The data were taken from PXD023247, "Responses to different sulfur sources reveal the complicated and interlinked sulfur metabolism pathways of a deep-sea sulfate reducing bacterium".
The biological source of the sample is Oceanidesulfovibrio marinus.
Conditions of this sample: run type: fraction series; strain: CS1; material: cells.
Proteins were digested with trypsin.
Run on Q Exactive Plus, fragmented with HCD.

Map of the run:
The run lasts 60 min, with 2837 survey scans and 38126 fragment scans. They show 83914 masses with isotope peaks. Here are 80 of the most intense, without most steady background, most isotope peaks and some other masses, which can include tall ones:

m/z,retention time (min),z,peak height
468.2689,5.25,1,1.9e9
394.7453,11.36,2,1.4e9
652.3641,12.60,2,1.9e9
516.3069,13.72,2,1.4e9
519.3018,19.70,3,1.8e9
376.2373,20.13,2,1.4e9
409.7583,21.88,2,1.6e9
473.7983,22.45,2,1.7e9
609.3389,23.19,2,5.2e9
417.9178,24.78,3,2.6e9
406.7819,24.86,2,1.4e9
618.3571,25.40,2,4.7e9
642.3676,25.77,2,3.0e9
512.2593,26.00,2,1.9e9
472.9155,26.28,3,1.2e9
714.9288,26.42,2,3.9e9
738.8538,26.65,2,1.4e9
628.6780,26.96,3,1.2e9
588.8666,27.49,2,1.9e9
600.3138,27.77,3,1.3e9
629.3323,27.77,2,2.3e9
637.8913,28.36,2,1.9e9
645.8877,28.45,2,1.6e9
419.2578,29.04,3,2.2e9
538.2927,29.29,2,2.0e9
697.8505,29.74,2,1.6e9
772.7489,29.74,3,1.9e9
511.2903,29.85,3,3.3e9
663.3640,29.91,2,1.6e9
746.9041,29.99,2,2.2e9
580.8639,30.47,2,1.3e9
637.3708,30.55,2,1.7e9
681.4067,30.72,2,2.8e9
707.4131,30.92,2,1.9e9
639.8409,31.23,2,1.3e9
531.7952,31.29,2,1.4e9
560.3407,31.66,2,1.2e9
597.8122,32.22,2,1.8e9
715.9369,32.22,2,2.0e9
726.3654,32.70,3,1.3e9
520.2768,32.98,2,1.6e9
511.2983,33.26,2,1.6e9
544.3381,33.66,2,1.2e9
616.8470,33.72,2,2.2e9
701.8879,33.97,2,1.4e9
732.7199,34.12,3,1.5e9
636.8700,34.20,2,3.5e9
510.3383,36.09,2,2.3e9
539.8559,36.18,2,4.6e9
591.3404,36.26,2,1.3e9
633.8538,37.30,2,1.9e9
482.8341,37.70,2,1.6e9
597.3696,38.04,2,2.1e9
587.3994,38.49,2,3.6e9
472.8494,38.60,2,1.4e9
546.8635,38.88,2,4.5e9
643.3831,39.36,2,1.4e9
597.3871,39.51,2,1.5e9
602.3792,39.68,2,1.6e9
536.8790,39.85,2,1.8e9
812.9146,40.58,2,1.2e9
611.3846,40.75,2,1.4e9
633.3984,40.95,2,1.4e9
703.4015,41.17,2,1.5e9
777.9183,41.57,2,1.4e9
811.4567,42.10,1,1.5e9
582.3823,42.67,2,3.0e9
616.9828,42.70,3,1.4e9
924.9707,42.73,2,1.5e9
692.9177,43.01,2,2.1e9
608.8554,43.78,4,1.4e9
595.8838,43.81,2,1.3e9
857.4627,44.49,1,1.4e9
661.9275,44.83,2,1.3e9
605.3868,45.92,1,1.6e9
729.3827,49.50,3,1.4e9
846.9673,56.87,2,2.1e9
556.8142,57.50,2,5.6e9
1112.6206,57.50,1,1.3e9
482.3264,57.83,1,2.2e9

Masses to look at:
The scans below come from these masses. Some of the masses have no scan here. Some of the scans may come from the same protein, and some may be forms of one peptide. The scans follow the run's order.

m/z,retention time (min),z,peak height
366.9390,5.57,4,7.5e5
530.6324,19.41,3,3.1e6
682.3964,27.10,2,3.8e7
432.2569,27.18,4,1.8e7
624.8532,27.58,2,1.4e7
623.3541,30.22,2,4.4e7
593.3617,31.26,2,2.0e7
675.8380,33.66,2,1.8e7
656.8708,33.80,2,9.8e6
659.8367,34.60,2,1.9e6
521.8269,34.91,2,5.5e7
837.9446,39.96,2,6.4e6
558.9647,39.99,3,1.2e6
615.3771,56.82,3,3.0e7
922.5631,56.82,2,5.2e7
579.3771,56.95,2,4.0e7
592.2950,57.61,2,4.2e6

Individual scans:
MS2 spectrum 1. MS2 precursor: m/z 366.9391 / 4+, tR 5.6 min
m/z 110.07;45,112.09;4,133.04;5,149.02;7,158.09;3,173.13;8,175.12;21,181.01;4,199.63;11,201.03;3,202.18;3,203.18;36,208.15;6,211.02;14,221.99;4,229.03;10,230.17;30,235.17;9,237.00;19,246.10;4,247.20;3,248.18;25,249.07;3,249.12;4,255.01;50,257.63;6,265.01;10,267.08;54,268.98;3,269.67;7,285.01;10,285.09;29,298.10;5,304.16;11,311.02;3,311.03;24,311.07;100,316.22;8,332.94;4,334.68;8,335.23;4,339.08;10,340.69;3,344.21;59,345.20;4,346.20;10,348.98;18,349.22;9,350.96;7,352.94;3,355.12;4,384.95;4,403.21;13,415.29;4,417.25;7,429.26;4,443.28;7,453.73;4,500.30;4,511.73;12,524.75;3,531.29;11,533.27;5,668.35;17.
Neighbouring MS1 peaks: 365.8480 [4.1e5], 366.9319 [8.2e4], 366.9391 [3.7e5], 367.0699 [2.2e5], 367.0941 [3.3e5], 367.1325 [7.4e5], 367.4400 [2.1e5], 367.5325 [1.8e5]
Candidate: (+229.16)-NVGC(+57.02)HHNIER (confident)
Protein: HDOD domain-containing protein (DQK91_14645, A0A6P1ZI06)
Peak assignments: 110.07 (imm H); 112.09 (imm R-NH3); 133.04 (imm C(cam)); 158.09 (y1-NH3+); 175.12 (y1+); 230.17 (whole tag); 257.63 (y4-NH3++); 304.16 (y2+); 316.22 (a1+); 334.68 (y5++); 344.21 (b1+); 355.12 (int. GC(+57.02)H); 403.21 (y6++); 415.29 (a2+); 417.25 (y3+); 443.28 (b2+); 500.30 (b3+); 511.73 (y8++); 524.75 (b7++); 531.29 (y4+); 668.35 (y5+)

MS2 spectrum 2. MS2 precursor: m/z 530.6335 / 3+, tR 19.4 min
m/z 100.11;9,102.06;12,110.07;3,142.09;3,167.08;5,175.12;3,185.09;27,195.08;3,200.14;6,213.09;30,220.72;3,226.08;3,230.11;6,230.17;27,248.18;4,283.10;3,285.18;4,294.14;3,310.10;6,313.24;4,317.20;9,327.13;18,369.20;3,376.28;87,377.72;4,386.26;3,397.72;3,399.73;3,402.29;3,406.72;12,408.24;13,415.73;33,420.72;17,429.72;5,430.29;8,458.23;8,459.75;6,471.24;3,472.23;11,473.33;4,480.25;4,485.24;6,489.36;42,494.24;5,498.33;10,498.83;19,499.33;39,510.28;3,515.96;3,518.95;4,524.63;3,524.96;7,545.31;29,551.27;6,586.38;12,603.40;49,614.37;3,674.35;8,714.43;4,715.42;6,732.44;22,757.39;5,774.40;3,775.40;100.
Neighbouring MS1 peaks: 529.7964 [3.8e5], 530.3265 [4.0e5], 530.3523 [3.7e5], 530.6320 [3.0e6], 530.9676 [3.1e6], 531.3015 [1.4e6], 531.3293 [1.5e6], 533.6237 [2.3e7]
Candidate: (+229.16)-GVSQEQENIK(+229.16) (confident)
Protein: HDOD domain-containing protein (DQK91_14645, A0A6P1ZI06)
Peak assignments: 102.06 (imm E); 230.17 (whole tag); 376.28 (y1+); 386.26 (b2+); 489.36 (y2+); 524.63 (prec-H2O+++); 524.96 (prec-NH3+++); 586.38 (y3-NH3+); 603.40 (y3+); 714.43 (y4-H2O+); 715.42 (y4-NH3+); 732.44 (y4+)

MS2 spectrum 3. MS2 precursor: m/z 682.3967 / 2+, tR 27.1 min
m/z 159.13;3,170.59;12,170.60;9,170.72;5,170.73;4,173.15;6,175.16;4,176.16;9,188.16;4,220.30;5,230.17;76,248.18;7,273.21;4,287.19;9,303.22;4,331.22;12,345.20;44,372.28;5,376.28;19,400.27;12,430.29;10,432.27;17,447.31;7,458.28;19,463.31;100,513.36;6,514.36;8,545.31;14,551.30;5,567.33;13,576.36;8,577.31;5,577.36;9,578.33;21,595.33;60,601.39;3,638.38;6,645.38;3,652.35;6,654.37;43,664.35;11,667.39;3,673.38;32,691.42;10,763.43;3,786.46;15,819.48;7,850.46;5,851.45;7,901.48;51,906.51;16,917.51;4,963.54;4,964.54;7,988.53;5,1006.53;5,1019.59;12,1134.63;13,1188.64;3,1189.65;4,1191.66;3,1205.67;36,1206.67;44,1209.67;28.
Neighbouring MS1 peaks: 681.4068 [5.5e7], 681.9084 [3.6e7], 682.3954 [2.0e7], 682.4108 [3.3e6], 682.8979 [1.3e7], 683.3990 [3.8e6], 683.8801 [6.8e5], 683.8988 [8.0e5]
Candidate: (+229.16)-DLSQIDSK(+229.16) (confident)
Protein: HDOD domain-containing protein (DQK91_14645, A0A6P1ZI06)
Peak assignments: 230.17 (whole tag); 345.20 (b1+); 376.28 (y1+); 430.29 (a2+); 458.28 (b2+); 463.31 (y2+); 545.31 (b3+); 578.33 (y3+); 691.42 (y4+); 786.46 (b5+); 819.48 (y5+); 901.48 (b6+); 906.51 (y6+); 1019.59 (y7+)

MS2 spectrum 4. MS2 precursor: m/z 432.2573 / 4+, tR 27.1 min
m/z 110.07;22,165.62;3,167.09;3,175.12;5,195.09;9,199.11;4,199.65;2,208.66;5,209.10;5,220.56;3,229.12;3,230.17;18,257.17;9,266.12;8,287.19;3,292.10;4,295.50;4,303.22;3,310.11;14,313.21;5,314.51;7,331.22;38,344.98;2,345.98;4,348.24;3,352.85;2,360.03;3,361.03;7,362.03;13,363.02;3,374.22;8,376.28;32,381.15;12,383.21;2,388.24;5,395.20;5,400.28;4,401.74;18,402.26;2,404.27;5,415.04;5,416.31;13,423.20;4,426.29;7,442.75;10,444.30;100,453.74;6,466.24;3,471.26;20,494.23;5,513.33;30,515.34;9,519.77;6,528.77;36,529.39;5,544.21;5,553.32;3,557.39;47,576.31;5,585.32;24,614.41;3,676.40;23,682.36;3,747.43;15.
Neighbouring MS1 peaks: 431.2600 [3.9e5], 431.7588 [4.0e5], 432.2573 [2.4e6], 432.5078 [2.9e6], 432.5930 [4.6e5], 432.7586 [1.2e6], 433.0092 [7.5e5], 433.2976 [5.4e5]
Candidate: (+229.16)-TIILDGHAYHK(+229.16) (confident)
Protein: WD40 repeat domain-containing protein (DQK91_09075, A0A6P1ZGB4)
Peak assignments: 110.07 (imm H); 167.09 (int. GH-CO); 195.09 (int. GH); 209.10 (int. HA); 229.12 (int. LD); 230.17 (whole tag); 257.17 (y2++); 266.12 (int. GHA); 295.50 (y5+++); 303.22 (a1+); 310.11 (int. DGH); 314.51 (y6+++); 331.22 (b1+); 352.85 (y7+++); 374.22 (y4++); 376.28 (y1+); 381.15 (int. DGHA); 416.31 (a2+); 423.20 (int. LDGH); 426.29 (b2-H2O+); 442.75 (y5++); 444.30 (b2+); 471.26 (y6++); 513.33 (y2+); 519.77 (y7-H2O++); 528.77 (y7++); 529.39 (a3+); 557.39 (b3+); 576.31 (y8-H2O++); 585.32 (y8++); 676.40 (y3+); 747.43 (y4+)

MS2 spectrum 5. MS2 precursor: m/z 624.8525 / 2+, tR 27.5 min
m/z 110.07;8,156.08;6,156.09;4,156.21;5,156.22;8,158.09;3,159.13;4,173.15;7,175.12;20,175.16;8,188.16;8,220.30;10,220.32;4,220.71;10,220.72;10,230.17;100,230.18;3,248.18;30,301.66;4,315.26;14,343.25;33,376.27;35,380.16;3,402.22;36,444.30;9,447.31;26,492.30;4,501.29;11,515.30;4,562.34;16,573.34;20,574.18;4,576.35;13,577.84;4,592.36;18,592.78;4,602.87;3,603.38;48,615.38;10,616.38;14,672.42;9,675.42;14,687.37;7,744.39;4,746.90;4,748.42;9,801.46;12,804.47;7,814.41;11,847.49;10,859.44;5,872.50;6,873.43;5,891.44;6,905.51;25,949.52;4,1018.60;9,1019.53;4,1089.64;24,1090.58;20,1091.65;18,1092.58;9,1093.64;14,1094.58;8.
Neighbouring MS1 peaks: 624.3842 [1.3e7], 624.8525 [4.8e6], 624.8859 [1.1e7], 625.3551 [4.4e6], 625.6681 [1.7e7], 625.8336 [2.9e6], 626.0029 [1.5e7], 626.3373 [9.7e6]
Candidate: (+229.16)-GDVWGEK(+229.16) (confident)
Protein: WD40 repeat domain-containing protein (DQK91_09075, A0A6P1ZGB4)
Peak assignments: 230.17 (whole tag); 376.27 (y1+); 402.22 (b2+); 501.29 (b3+); 562.34 (y3+); 687.37 (b4+); 744.39 (b5+); 748.42 (y4+); 847.49 (y5+); 873.43 (b6+)

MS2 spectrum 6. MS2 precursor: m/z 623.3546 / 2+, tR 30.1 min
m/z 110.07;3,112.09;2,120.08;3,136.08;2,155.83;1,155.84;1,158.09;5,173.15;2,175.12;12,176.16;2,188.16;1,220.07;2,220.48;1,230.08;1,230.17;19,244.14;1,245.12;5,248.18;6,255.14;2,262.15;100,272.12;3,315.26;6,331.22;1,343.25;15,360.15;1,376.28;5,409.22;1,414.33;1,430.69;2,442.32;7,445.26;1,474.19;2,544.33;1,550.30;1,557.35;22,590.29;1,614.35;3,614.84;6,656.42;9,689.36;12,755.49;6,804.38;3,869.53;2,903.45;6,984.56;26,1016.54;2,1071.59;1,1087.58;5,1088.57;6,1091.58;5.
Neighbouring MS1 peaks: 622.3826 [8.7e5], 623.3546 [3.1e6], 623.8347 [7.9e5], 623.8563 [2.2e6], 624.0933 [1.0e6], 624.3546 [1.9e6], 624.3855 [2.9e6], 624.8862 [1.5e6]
Candidate: (+229.16)-LVDVVNDSR (confident)
Protein: HDOD domain-containing protein (DQK91_14645, A0A6P1ZI06)
Peak assignments: 112.09 (imm R-NH3); 158.09 (y1-NH3+); 175.12 (y1+); 230.08 (int. ND); 230.17 (whole tag); 244.14 (y2-H2O+); 245.12 (y2-NH3+); 262.15 (y2+); 315.26 (a1+); 343.25 (b1+); 360.15 (y3-NH3+); 414.33 (a2+); 442.32 (b2+); 474.19 (y4-NH3+); 557.35 (b3+); 590.29 (y5+); 614.35 (prec-H2O++); 614.84 (prec-NH3++); 656.42 (b4+); 689.36 (y6+); 755.49 (b5+); 804.38 (y7+); 869.53 (b6+); 903.45 (y8+); 984.56 (b7+); 1071.59 (b8+)

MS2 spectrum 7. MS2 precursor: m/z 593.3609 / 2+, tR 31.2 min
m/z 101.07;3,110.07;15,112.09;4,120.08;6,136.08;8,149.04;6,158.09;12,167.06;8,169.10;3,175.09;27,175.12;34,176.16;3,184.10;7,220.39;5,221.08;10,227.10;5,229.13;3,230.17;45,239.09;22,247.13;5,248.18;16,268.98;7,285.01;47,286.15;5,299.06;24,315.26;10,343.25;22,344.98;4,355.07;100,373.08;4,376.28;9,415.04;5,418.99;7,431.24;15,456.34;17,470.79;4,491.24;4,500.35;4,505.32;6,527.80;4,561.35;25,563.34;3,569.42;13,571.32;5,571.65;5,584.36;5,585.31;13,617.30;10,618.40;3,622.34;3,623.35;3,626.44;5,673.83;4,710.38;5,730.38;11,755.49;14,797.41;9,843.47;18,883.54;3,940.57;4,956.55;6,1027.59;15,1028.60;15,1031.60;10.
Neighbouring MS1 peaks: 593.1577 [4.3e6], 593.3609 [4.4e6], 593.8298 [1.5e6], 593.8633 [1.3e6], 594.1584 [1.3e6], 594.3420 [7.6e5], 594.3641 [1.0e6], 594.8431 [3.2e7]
Candidate: (+229.16)-LLIGEQGAR (confident)
Protein: AraC family transcriptional regulator (DQK91_16460, A0A6P1ZET1)
Peak assignments: 101.07 (imm Q); 112.09 (imm R-NH3); 158.09 (y1-NH3+); 175.12 (y1+); 229.13 (y2-NH3+); 230.17 (whole tag); 286.15 (y3-NH3+); 315.26 (a1+); 343.25 (b1+); 431.24 (y4+); 456.34 (b2+); 569.42 (b3+); 584.36 (prec-H2O++); 617.30 (y6+); 626.44 (b4+); 730.38 (y7+); 755.49 (b5+); 843.47 (y8+); 883.54 (b6+); 940.57 (b7+)

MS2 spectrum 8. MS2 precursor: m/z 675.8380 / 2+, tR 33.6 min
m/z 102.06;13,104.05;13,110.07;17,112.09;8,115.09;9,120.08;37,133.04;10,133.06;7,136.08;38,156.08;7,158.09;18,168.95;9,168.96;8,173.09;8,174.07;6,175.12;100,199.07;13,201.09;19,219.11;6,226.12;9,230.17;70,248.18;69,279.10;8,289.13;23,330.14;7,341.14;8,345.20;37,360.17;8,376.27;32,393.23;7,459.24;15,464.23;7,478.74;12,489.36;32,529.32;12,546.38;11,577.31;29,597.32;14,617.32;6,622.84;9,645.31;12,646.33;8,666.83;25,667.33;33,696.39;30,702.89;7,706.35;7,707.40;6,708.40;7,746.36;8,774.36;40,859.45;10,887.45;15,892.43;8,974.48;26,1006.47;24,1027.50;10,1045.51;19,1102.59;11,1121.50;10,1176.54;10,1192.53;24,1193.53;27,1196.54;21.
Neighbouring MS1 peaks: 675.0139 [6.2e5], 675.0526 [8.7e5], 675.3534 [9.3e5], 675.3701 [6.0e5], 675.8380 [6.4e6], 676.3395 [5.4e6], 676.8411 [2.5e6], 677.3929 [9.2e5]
Candidate: (+229.16)-DNWELSAMR (confident)
Protein: Flagellar motor protein MotB (DQK91_13275, A0A6P1ZF66)
Peak assignments: 102.06 (imm E); 104.05 (imm M); 112.09 (imm R-NH3); 158.09 (y1-NH3+); 175.12 (y1+); 230.17 (whole tag); 289.13 (y2-NH3+); 345.20 (b1+); 360.17 (y3-NH3+); 459.24 (b2+); 464.23 (y4+); 577.31 (y5+); 617.32 (a3+); 645.31 (b3+); 666.83 (prec-H2O++); 667.33 (prec-NH3++); 706.35 (y6+); 746.36 (a4+); 774.36 (b4+); 859.45 (a5+); 887.45 (b5+); 892.43 (y7+); 974.48 (b6+); 1006.47 (y8+); 1027.50 (b7-H2O+); 1045.51 (b7+); 1176.54 (b8+)

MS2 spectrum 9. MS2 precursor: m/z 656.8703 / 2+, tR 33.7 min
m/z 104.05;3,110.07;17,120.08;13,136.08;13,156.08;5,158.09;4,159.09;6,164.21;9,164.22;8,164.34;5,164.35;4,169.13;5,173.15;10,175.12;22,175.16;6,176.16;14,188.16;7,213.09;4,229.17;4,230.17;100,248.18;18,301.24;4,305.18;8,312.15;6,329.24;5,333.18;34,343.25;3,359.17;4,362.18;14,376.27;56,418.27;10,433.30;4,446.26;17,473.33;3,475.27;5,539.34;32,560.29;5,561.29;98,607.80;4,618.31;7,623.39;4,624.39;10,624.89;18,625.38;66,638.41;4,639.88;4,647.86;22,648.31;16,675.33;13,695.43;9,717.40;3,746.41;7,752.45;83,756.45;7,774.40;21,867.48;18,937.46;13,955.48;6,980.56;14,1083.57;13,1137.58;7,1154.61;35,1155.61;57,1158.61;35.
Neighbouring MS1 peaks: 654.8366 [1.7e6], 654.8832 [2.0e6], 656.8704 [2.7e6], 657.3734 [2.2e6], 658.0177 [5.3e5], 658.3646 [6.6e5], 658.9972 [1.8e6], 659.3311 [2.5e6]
Candidate: (+229.16)-CLDGGVYK(+229.16) (confident)
Protein: WD40 repeat domain-containing protein (DQK91_09075, A0A6P1ZGB4)
Peak assignments: 136.08 (imm Y); 230.17 (whole tag); 305.18 (a1+); 333.18 (b1+); 376.27 (y1+); 418.27 (a2+); 446.26 (b2+); 539.34 (y2+); 561.29 (b3+); 618.31 (b4+); 638.41 (y3+); 647.86 (prec-H2O++); 675.33 (b5+); 695.43 (y4+); 746.41 (a6+); 752.45 (y5+); 774.40 (b6+); 867.48 (y6+); 937.46 (b7+); 980.56 (y7+)

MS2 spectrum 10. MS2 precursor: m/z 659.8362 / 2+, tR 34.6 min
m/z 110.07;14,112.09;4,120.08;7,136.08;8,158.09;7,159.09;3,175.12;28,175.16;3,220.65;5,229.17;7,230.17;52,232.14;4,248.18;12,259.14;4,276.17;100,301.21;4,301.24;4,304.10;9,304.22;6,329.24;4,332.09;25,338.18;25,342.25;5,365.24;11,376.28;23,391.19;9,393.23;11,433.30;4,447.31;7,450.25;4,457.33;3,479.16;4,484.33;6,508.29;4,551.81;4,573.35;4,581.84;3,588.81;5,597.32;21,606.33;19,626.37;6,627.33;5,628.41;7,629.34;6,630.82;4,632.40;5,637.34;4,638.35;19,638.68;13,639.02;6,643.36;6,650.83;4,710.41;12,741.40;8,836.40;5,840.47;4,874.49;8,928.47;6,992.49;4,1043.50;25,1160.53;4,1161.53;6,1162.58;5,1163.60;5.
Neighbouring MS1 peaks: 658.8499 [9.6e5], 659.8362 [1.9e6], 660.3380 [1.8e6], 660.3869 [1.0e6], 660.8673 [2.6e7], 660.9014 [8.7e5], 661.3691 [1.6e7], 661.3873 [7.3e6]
Candidate: (+229.16)-YGFIW(+31.99)DTR (fairly confident)
Protein: WD40 repeat domain-containing protein (DQK91_09075, A0A6P1ZGB4)
Peak assignments: 112.09 (imm R-NH3); 120.08 (imm F); 136.08 (imm Y); 158.09 (y1-NH3+); 159.09 (imm W); 175.12 (y1+); 230.17 (whole tag); 259.14 (y2-NH3+); 276.17 (y2+); 365.24 (a1+); 391.19 (y3+); 393.23 (b1+); 450.25 (b2+); 597.32 (b3+); 650.83 (prec-H2O++); 710.41 (b4+); 928.47 (b5+); 1043.50 (b6+)

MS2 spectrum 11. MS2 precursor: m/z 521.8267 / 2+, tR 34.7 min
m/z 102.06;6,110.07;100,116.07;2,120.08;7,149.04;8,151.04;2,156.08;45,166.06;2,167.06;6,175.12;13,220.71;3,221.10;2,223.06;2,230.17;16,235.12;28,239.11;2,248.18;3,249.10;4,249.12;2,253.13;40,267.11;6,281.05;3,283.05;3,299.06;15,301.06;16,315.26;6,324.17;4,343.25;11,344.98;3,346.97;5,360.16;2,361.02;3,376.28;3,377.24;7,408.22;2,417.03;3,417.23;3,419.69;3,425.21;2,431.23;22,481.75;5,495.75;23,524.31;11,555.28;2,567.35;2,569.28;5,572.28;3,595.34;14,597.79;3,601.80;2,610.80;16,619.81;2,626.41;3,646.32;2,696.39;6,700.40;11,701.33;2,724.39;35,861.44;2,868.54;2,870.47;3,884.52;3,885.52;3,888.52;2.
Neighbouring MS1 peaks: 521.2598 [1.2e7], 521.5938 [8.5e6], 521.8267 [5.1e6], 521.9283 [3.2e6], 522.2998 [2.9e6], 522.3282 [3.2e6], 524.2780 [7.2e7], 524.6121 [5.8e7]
Candidate: no reliable match

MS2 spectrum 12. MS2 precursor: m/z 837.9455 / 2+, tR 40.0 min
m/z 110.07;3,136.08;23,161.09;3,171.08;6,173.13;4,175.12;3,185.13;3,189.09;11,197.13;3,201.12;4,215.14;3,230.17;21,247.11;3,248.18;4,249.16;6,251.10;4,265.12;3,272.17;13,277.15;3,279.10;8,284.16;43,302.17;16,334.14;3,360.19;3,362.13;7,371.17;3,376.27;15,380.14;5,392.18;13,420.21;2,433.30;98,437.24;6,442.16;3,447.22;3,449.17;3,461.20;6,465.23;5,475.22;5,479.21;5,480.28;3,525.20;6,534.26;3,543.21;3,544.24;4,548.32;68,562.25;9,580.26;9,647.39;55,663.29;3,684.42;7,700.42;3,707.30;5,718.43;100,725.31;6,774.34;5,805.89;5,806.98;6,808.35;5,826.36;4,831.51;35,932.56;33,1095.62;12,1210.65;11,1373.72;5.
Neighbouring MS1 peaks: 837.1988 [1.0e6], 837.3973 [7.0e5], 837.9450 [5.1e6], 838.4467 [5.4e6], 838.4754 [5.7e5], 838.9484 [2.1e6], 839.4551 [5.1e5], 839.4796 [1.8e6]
Candidate: TSLYDYTIAVDGK(+229.16) (confident)
Protein: WD40 repeat domain-containing protein (DQK91_09075, A0A6P1ZGB4)
Peak assignments: 136.08 (imm Y); 161.09 (a2+); 171.08 (b2-H2O+); 173.13 (int. SL-CO); 185.13 (int. IA); 189.09 (b2+); 197.13 (int. TI-H2O); 201.12 (int. SL); 215.14 (int. TI); 230.17 (whole tag); 247.11 (int. YT-H2O); 249.16 (int. LY-CO); 251.10 (int. YD-CO); 265.12 (int. YT); 277.15 (int. LY); 279.10 (int. YD); 284.16 (b3-H2O+); 302.17 (b3+); 362.13 (int. DYT-H2O); 376.27 (y1+); 380.14 (int. DYT); 392.18 (int. LYD); 433.30 (y2+); 437.24 (a4+); 442.16 (int. YDY); 447.22 (b4-H2O+); 465.23 (b4+); 479.21 (int. SLYD); 543.21 (int. YDYT); 548.32 (y3+); 562.25 (b5-H2O+); 580.26 (b5+); 647.39 (y4+); 700.42 (y5-H2O+); 718.43 (y5+); 725.31 (b6-H2O+); 826.36 (b7-H2O+); 831.51 (y6+); 932.56 (y7+); 1095.62 (y8+); 1210.65 (y9+); 1373.72 (y10+)

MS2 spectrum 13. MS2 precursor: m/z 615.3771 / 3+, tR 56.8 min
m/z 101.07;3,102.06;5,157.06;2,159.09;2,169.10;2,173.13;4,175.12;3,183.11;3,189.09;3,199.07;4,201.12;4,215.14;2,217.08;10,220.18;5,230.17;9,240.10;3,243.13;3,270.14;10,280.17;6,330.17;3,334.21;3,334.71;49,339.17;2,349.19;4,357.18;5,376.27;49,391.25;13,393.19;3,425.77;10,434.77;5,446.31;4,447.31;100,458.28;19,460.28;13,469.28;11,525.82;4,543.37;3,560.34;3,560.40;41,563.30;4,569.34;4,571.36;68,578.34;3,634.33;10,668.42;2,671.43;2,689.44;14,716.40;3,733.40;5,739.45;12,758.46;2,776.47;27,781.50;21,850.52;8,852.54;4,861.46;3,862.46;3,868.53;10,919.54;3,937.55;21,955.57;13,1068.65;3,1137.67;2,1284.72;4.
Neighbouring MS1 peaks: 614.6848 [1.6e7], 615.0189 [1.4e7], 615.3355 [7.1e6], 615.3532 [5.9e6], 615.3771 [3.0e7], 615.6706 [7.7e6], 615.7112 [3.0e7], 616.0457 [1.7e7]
Candidate: (+229.16)-LDIPLSSLSEIAK(+229.16) (confident)
Protein: HDOD domain-containing protein (DQK91_14645, A0A6P1ZI06)
Peak assignments: 102.06 (imm E); 173.13 (int. LS-CO); 183.11 (int. LS-H2O); 189.09 (int. SE-CO); 199.07 (int. SE-H2O); 201.12 (int. LS); 215.14 (int. EI-CO); 217.08 (int. SE); 230.17 (whole tag); 243.13 (int. EI); 330.17 (int. LSE); 376.27 (y1+); 447.31 (y2+); 458.28 (b2+); 543.37 (a3+); 560.40 (y3+); 571.36 (b3+); 668.42 (b4+); 671.43 (y4-H2O+); 689.44 (y4+); 758.46 (y5-H2O+); 776.47 (y5+); 781.50 (b5+); 850.52 (b6-H2O+); 868.53 (b6+); 937.55 (b7-H2O+); 955.57 (b7+); 1068.65 (b8+); 1137.67 (b9-H2O+); 1284.72 (b10+)

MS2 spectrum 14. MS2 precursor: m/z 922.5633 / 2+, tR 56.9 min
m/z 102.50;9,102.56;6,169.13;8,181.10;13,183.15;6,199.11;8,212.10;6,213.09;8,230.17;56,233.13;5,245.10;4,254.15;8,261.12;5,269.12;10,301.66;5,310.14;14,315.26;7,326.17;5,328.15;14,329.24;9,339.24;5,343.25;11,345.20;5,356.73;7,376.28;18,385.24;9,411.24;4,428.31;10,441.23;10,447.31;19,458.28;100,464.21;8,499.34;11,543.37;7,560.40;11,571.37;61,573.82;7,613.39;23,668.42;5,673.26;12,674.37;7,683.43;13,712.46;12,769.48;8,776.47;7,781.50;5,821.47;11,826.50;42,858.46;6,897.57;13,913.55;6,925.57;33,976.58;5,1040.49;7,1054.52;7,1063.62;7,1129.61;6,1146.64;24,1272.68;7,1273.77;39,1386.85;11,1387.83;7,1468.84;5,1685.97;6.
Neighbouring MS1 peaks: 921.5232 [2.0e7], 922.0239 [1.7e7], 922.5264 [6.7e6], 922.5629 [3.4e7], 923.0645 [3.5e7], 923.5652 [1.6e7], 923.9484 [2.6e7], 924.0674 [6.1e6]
Same neutral mass as scan 13, at another charge and at about the same time. The peaks in common include that scan's b2+, b3+, b4+, b5+, y1+, y2+, y3+ and y5+.
Candidate: (+229.16)-LDIPLSSLSEIAK(+229.16) (confident)
Protein: HDOD domain-containing protein (DQK91_14645, A0A6P1ZI06)
Peak assignments: 230.17 (whole tag); 315.26 (a1+); 326.17 (int. DIP); 343.25 (b1+); 376.28 (y1+); 447.31 (y2+); 458.28 (b2+); 543.37 (a3+); 560.40 (y3+); 571.37 (b3+); 668.42 (b4+); 776.47 (y5+); 781.50 (b5+); 913.55 (prec-H2O++); 976.58 (y7+); 1063.62 (y8+); 1273.77 (y10+); 1386.85 (y11+); 1468.84 (b12+)

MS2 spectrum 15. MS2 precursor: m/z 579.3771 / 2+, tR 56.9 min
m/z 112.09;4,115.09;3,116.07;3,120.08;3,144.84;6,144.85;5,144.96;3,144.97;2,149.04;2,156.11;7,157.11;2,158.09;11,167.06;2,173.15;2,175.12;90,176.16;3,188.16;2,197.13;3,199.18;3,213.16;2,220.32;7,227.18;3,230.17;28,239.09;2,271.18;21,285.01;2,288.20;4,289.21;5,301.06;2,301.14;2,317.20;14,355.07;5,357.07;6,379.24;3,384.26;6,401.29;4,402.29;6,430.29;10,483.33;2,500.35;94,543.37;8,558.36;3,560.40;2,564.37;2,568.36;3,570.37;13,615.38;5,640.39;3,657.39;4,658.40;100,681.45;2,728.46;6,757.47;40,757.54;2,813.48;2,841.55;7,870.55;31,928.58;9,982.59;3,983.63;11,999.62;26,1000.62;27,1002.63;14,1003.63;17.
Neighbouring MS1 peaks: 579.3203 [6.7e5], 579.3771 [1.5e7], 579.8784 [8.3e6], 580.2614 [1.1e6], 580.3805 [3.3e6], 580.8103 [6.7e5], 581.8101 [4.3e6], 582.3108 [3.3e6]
Candidate: (+229.16)-SLLDVLLR (confident)
Protein: AraC family transcriptional regulator (DQK91_16460, A0A6P1ZET1)
Peak assignments: 112.09 (imm R-NH3); 157.11 (y1-H2O+); 158.09 (y1-NH3+); 175.12 (y1+); 199.18 (int. LL-CO); 213.16 (int. VL); 227.18 (int. LL); 230.17 (whole tag); 271.18 (y2-NH3+); 288.20 (y2+); 289.21 (a1+); 317.20 (b1+); 384.26 (y3-NH3+); 401.29 (y3+); 402.29 (a2+); 430.29 (b2+); 483.33 (y4-NH3+); 500.35 (y4+); 543.37 (b3+); 570.37 (prec-H2O++); 615.38 (y5+); 640.39 (b4-H2O+); 658.40 (b4+); 728.46 (y6+); 757.47 (b5+); 841.55 (y7+); 870.55 (b6+); 983.63 (b7+)

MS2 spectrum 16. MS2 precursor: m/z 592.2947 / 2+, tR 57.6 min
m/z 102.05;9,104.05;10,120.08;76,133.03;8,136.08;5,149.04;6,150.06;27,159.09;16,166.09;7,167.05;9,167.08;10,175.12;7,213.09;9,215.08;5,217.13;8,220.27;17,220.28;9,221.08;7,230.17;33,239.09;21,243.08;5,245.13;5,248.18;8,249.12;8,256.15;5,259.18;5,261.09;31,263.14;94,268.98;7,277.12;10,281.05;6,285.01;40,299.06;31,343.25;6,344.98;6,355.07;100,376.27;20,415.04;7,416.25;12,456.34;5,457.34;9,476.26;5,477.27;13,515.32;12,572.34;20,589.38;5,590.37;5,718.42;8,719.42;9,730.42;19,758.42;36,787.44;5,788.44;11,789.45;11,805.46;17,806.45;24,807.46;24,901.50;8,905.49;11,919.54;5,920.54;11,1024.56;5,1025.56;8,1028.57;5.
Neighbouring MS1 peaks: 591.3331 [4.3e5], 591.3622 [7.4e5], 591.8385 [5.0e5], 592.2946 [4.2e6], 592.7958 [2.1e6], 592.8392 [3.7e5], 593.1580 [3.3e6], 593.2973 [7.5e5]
Candidate: (+229.16)-WVGWFEM (confident)
Protein: WD40 repeat domain-containing protein (DQK91_09075, A0A6P1ZGB4)
Peak assignments: 102.05 (imm E); 104.05 (imm M); 120.08 (imm F); 150.06 (y1+); 159.09 (imm W); 230.17 (whole tag); 261.09 (y2-H2O+); 416.25 (b1+); 515.32 (b2+); 572.34 (b3+); 730.42 (a4+); 758.42 (b4+); 905.49 (b5+)

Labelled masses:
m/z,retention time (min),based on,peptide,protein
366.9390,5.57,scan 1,(+229.16)-NVGC(+57.02)HHNIER,HDOD domain-containing protein (A0A6P1ZI06)
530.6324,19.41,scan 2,(+229.16)-GVSQEQENIK(+229.16),HDOD domain-containing protein (A0A6P1ZI06)
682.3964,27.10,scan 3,(+229.16)-DLSQIDSK(+229.16),HDOD domain-containing protein (A0A6P1ZI06)
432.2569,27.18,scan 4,(+229.16)-TIILDGHAYHK(+229.16),WD40 repeat domain-containing protein (A0A6P1ZGB4)
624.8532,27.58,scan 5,(+229.16)-GDVWGEK(+229.16),WD40 repeat domain-containing protein (A0A6P1ZGB4)
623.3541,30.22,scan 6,(+229.16)-LVDVVNDSR,HDOD domain-containing protein (A0A6P1ZI06)
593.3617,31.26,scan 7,(+229.16)-LLIGEQGAR,AraC family transcriptional regulator (A0A6P1ZET1)
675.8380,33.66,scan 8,(+229.16)-DNWELSAMR,Flagellar motor protein MotB (A0A6P1ZF66)
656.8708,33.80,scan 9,(+229.16)-CLDGGVYK(+229.16),WD40 repeat domain-containing protein (A0A6P1ZGB4)
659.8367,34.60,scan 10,(+229.16)-YGFIW(+31.99)DTR,WD40 repeat domain-containing protein (A0A6P1ZGB4)
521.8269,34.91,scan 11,unlabelled,-
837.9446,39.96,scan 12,TSLYDYTIAVDGK(+229.16),WD40 repeat domain-containing protein (A0A6P1ZGB4)
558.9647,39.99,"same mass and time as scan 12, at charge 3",TSLYDYTIAVDGK(+229.16),WD40 repeat domain-containing protein (A0A6P1ZGB4)
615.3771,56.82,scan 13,(+229.16)-LDIPLSSLSEIAK(+229.16),HDOD domain-containing protein (A0A6P1ZI06)
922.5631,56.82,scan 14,(+229.16)-LDIPLSSLSEIAK(+229.16),HDOD domain-containing protein (A0A6P1ZI06)
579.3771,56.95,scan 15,(+229.16)-SLLDVLLR,AraC family transcriptional regulator (A0A6P1ZET1)
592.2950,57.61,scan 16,(+229.16)-WVGWFEM,WD40 repeat domain-containing protein (A0A6P1ZGB4)

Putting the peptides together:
- Scans 1, 2, 3, 6, 13 and 14: 5 peptides of HDOD domain-containing protein (DQK91_14645, A0A6P1ZI06). These scans cover residues 92-109, 201-209, 379-388 and 429-441 of its 458 residues.
- Scans 4, 5, 9, 10, 12 and 16: 6 peptides of WD40 repeat domain-containing protein (DQK91_09075, A0A6P1ZGB4). These scans cover residues 105-112, 214-226, 303-309, 345-351, 376-386 and 407-414 of its 423 residues.
- Scans 7 and 15: 2 peptides of AraC family transcriptional regulator (DQK91_16460, A0A6P1ZET1). These scans cover residues 148-155 and 181-189 of its 316 residues.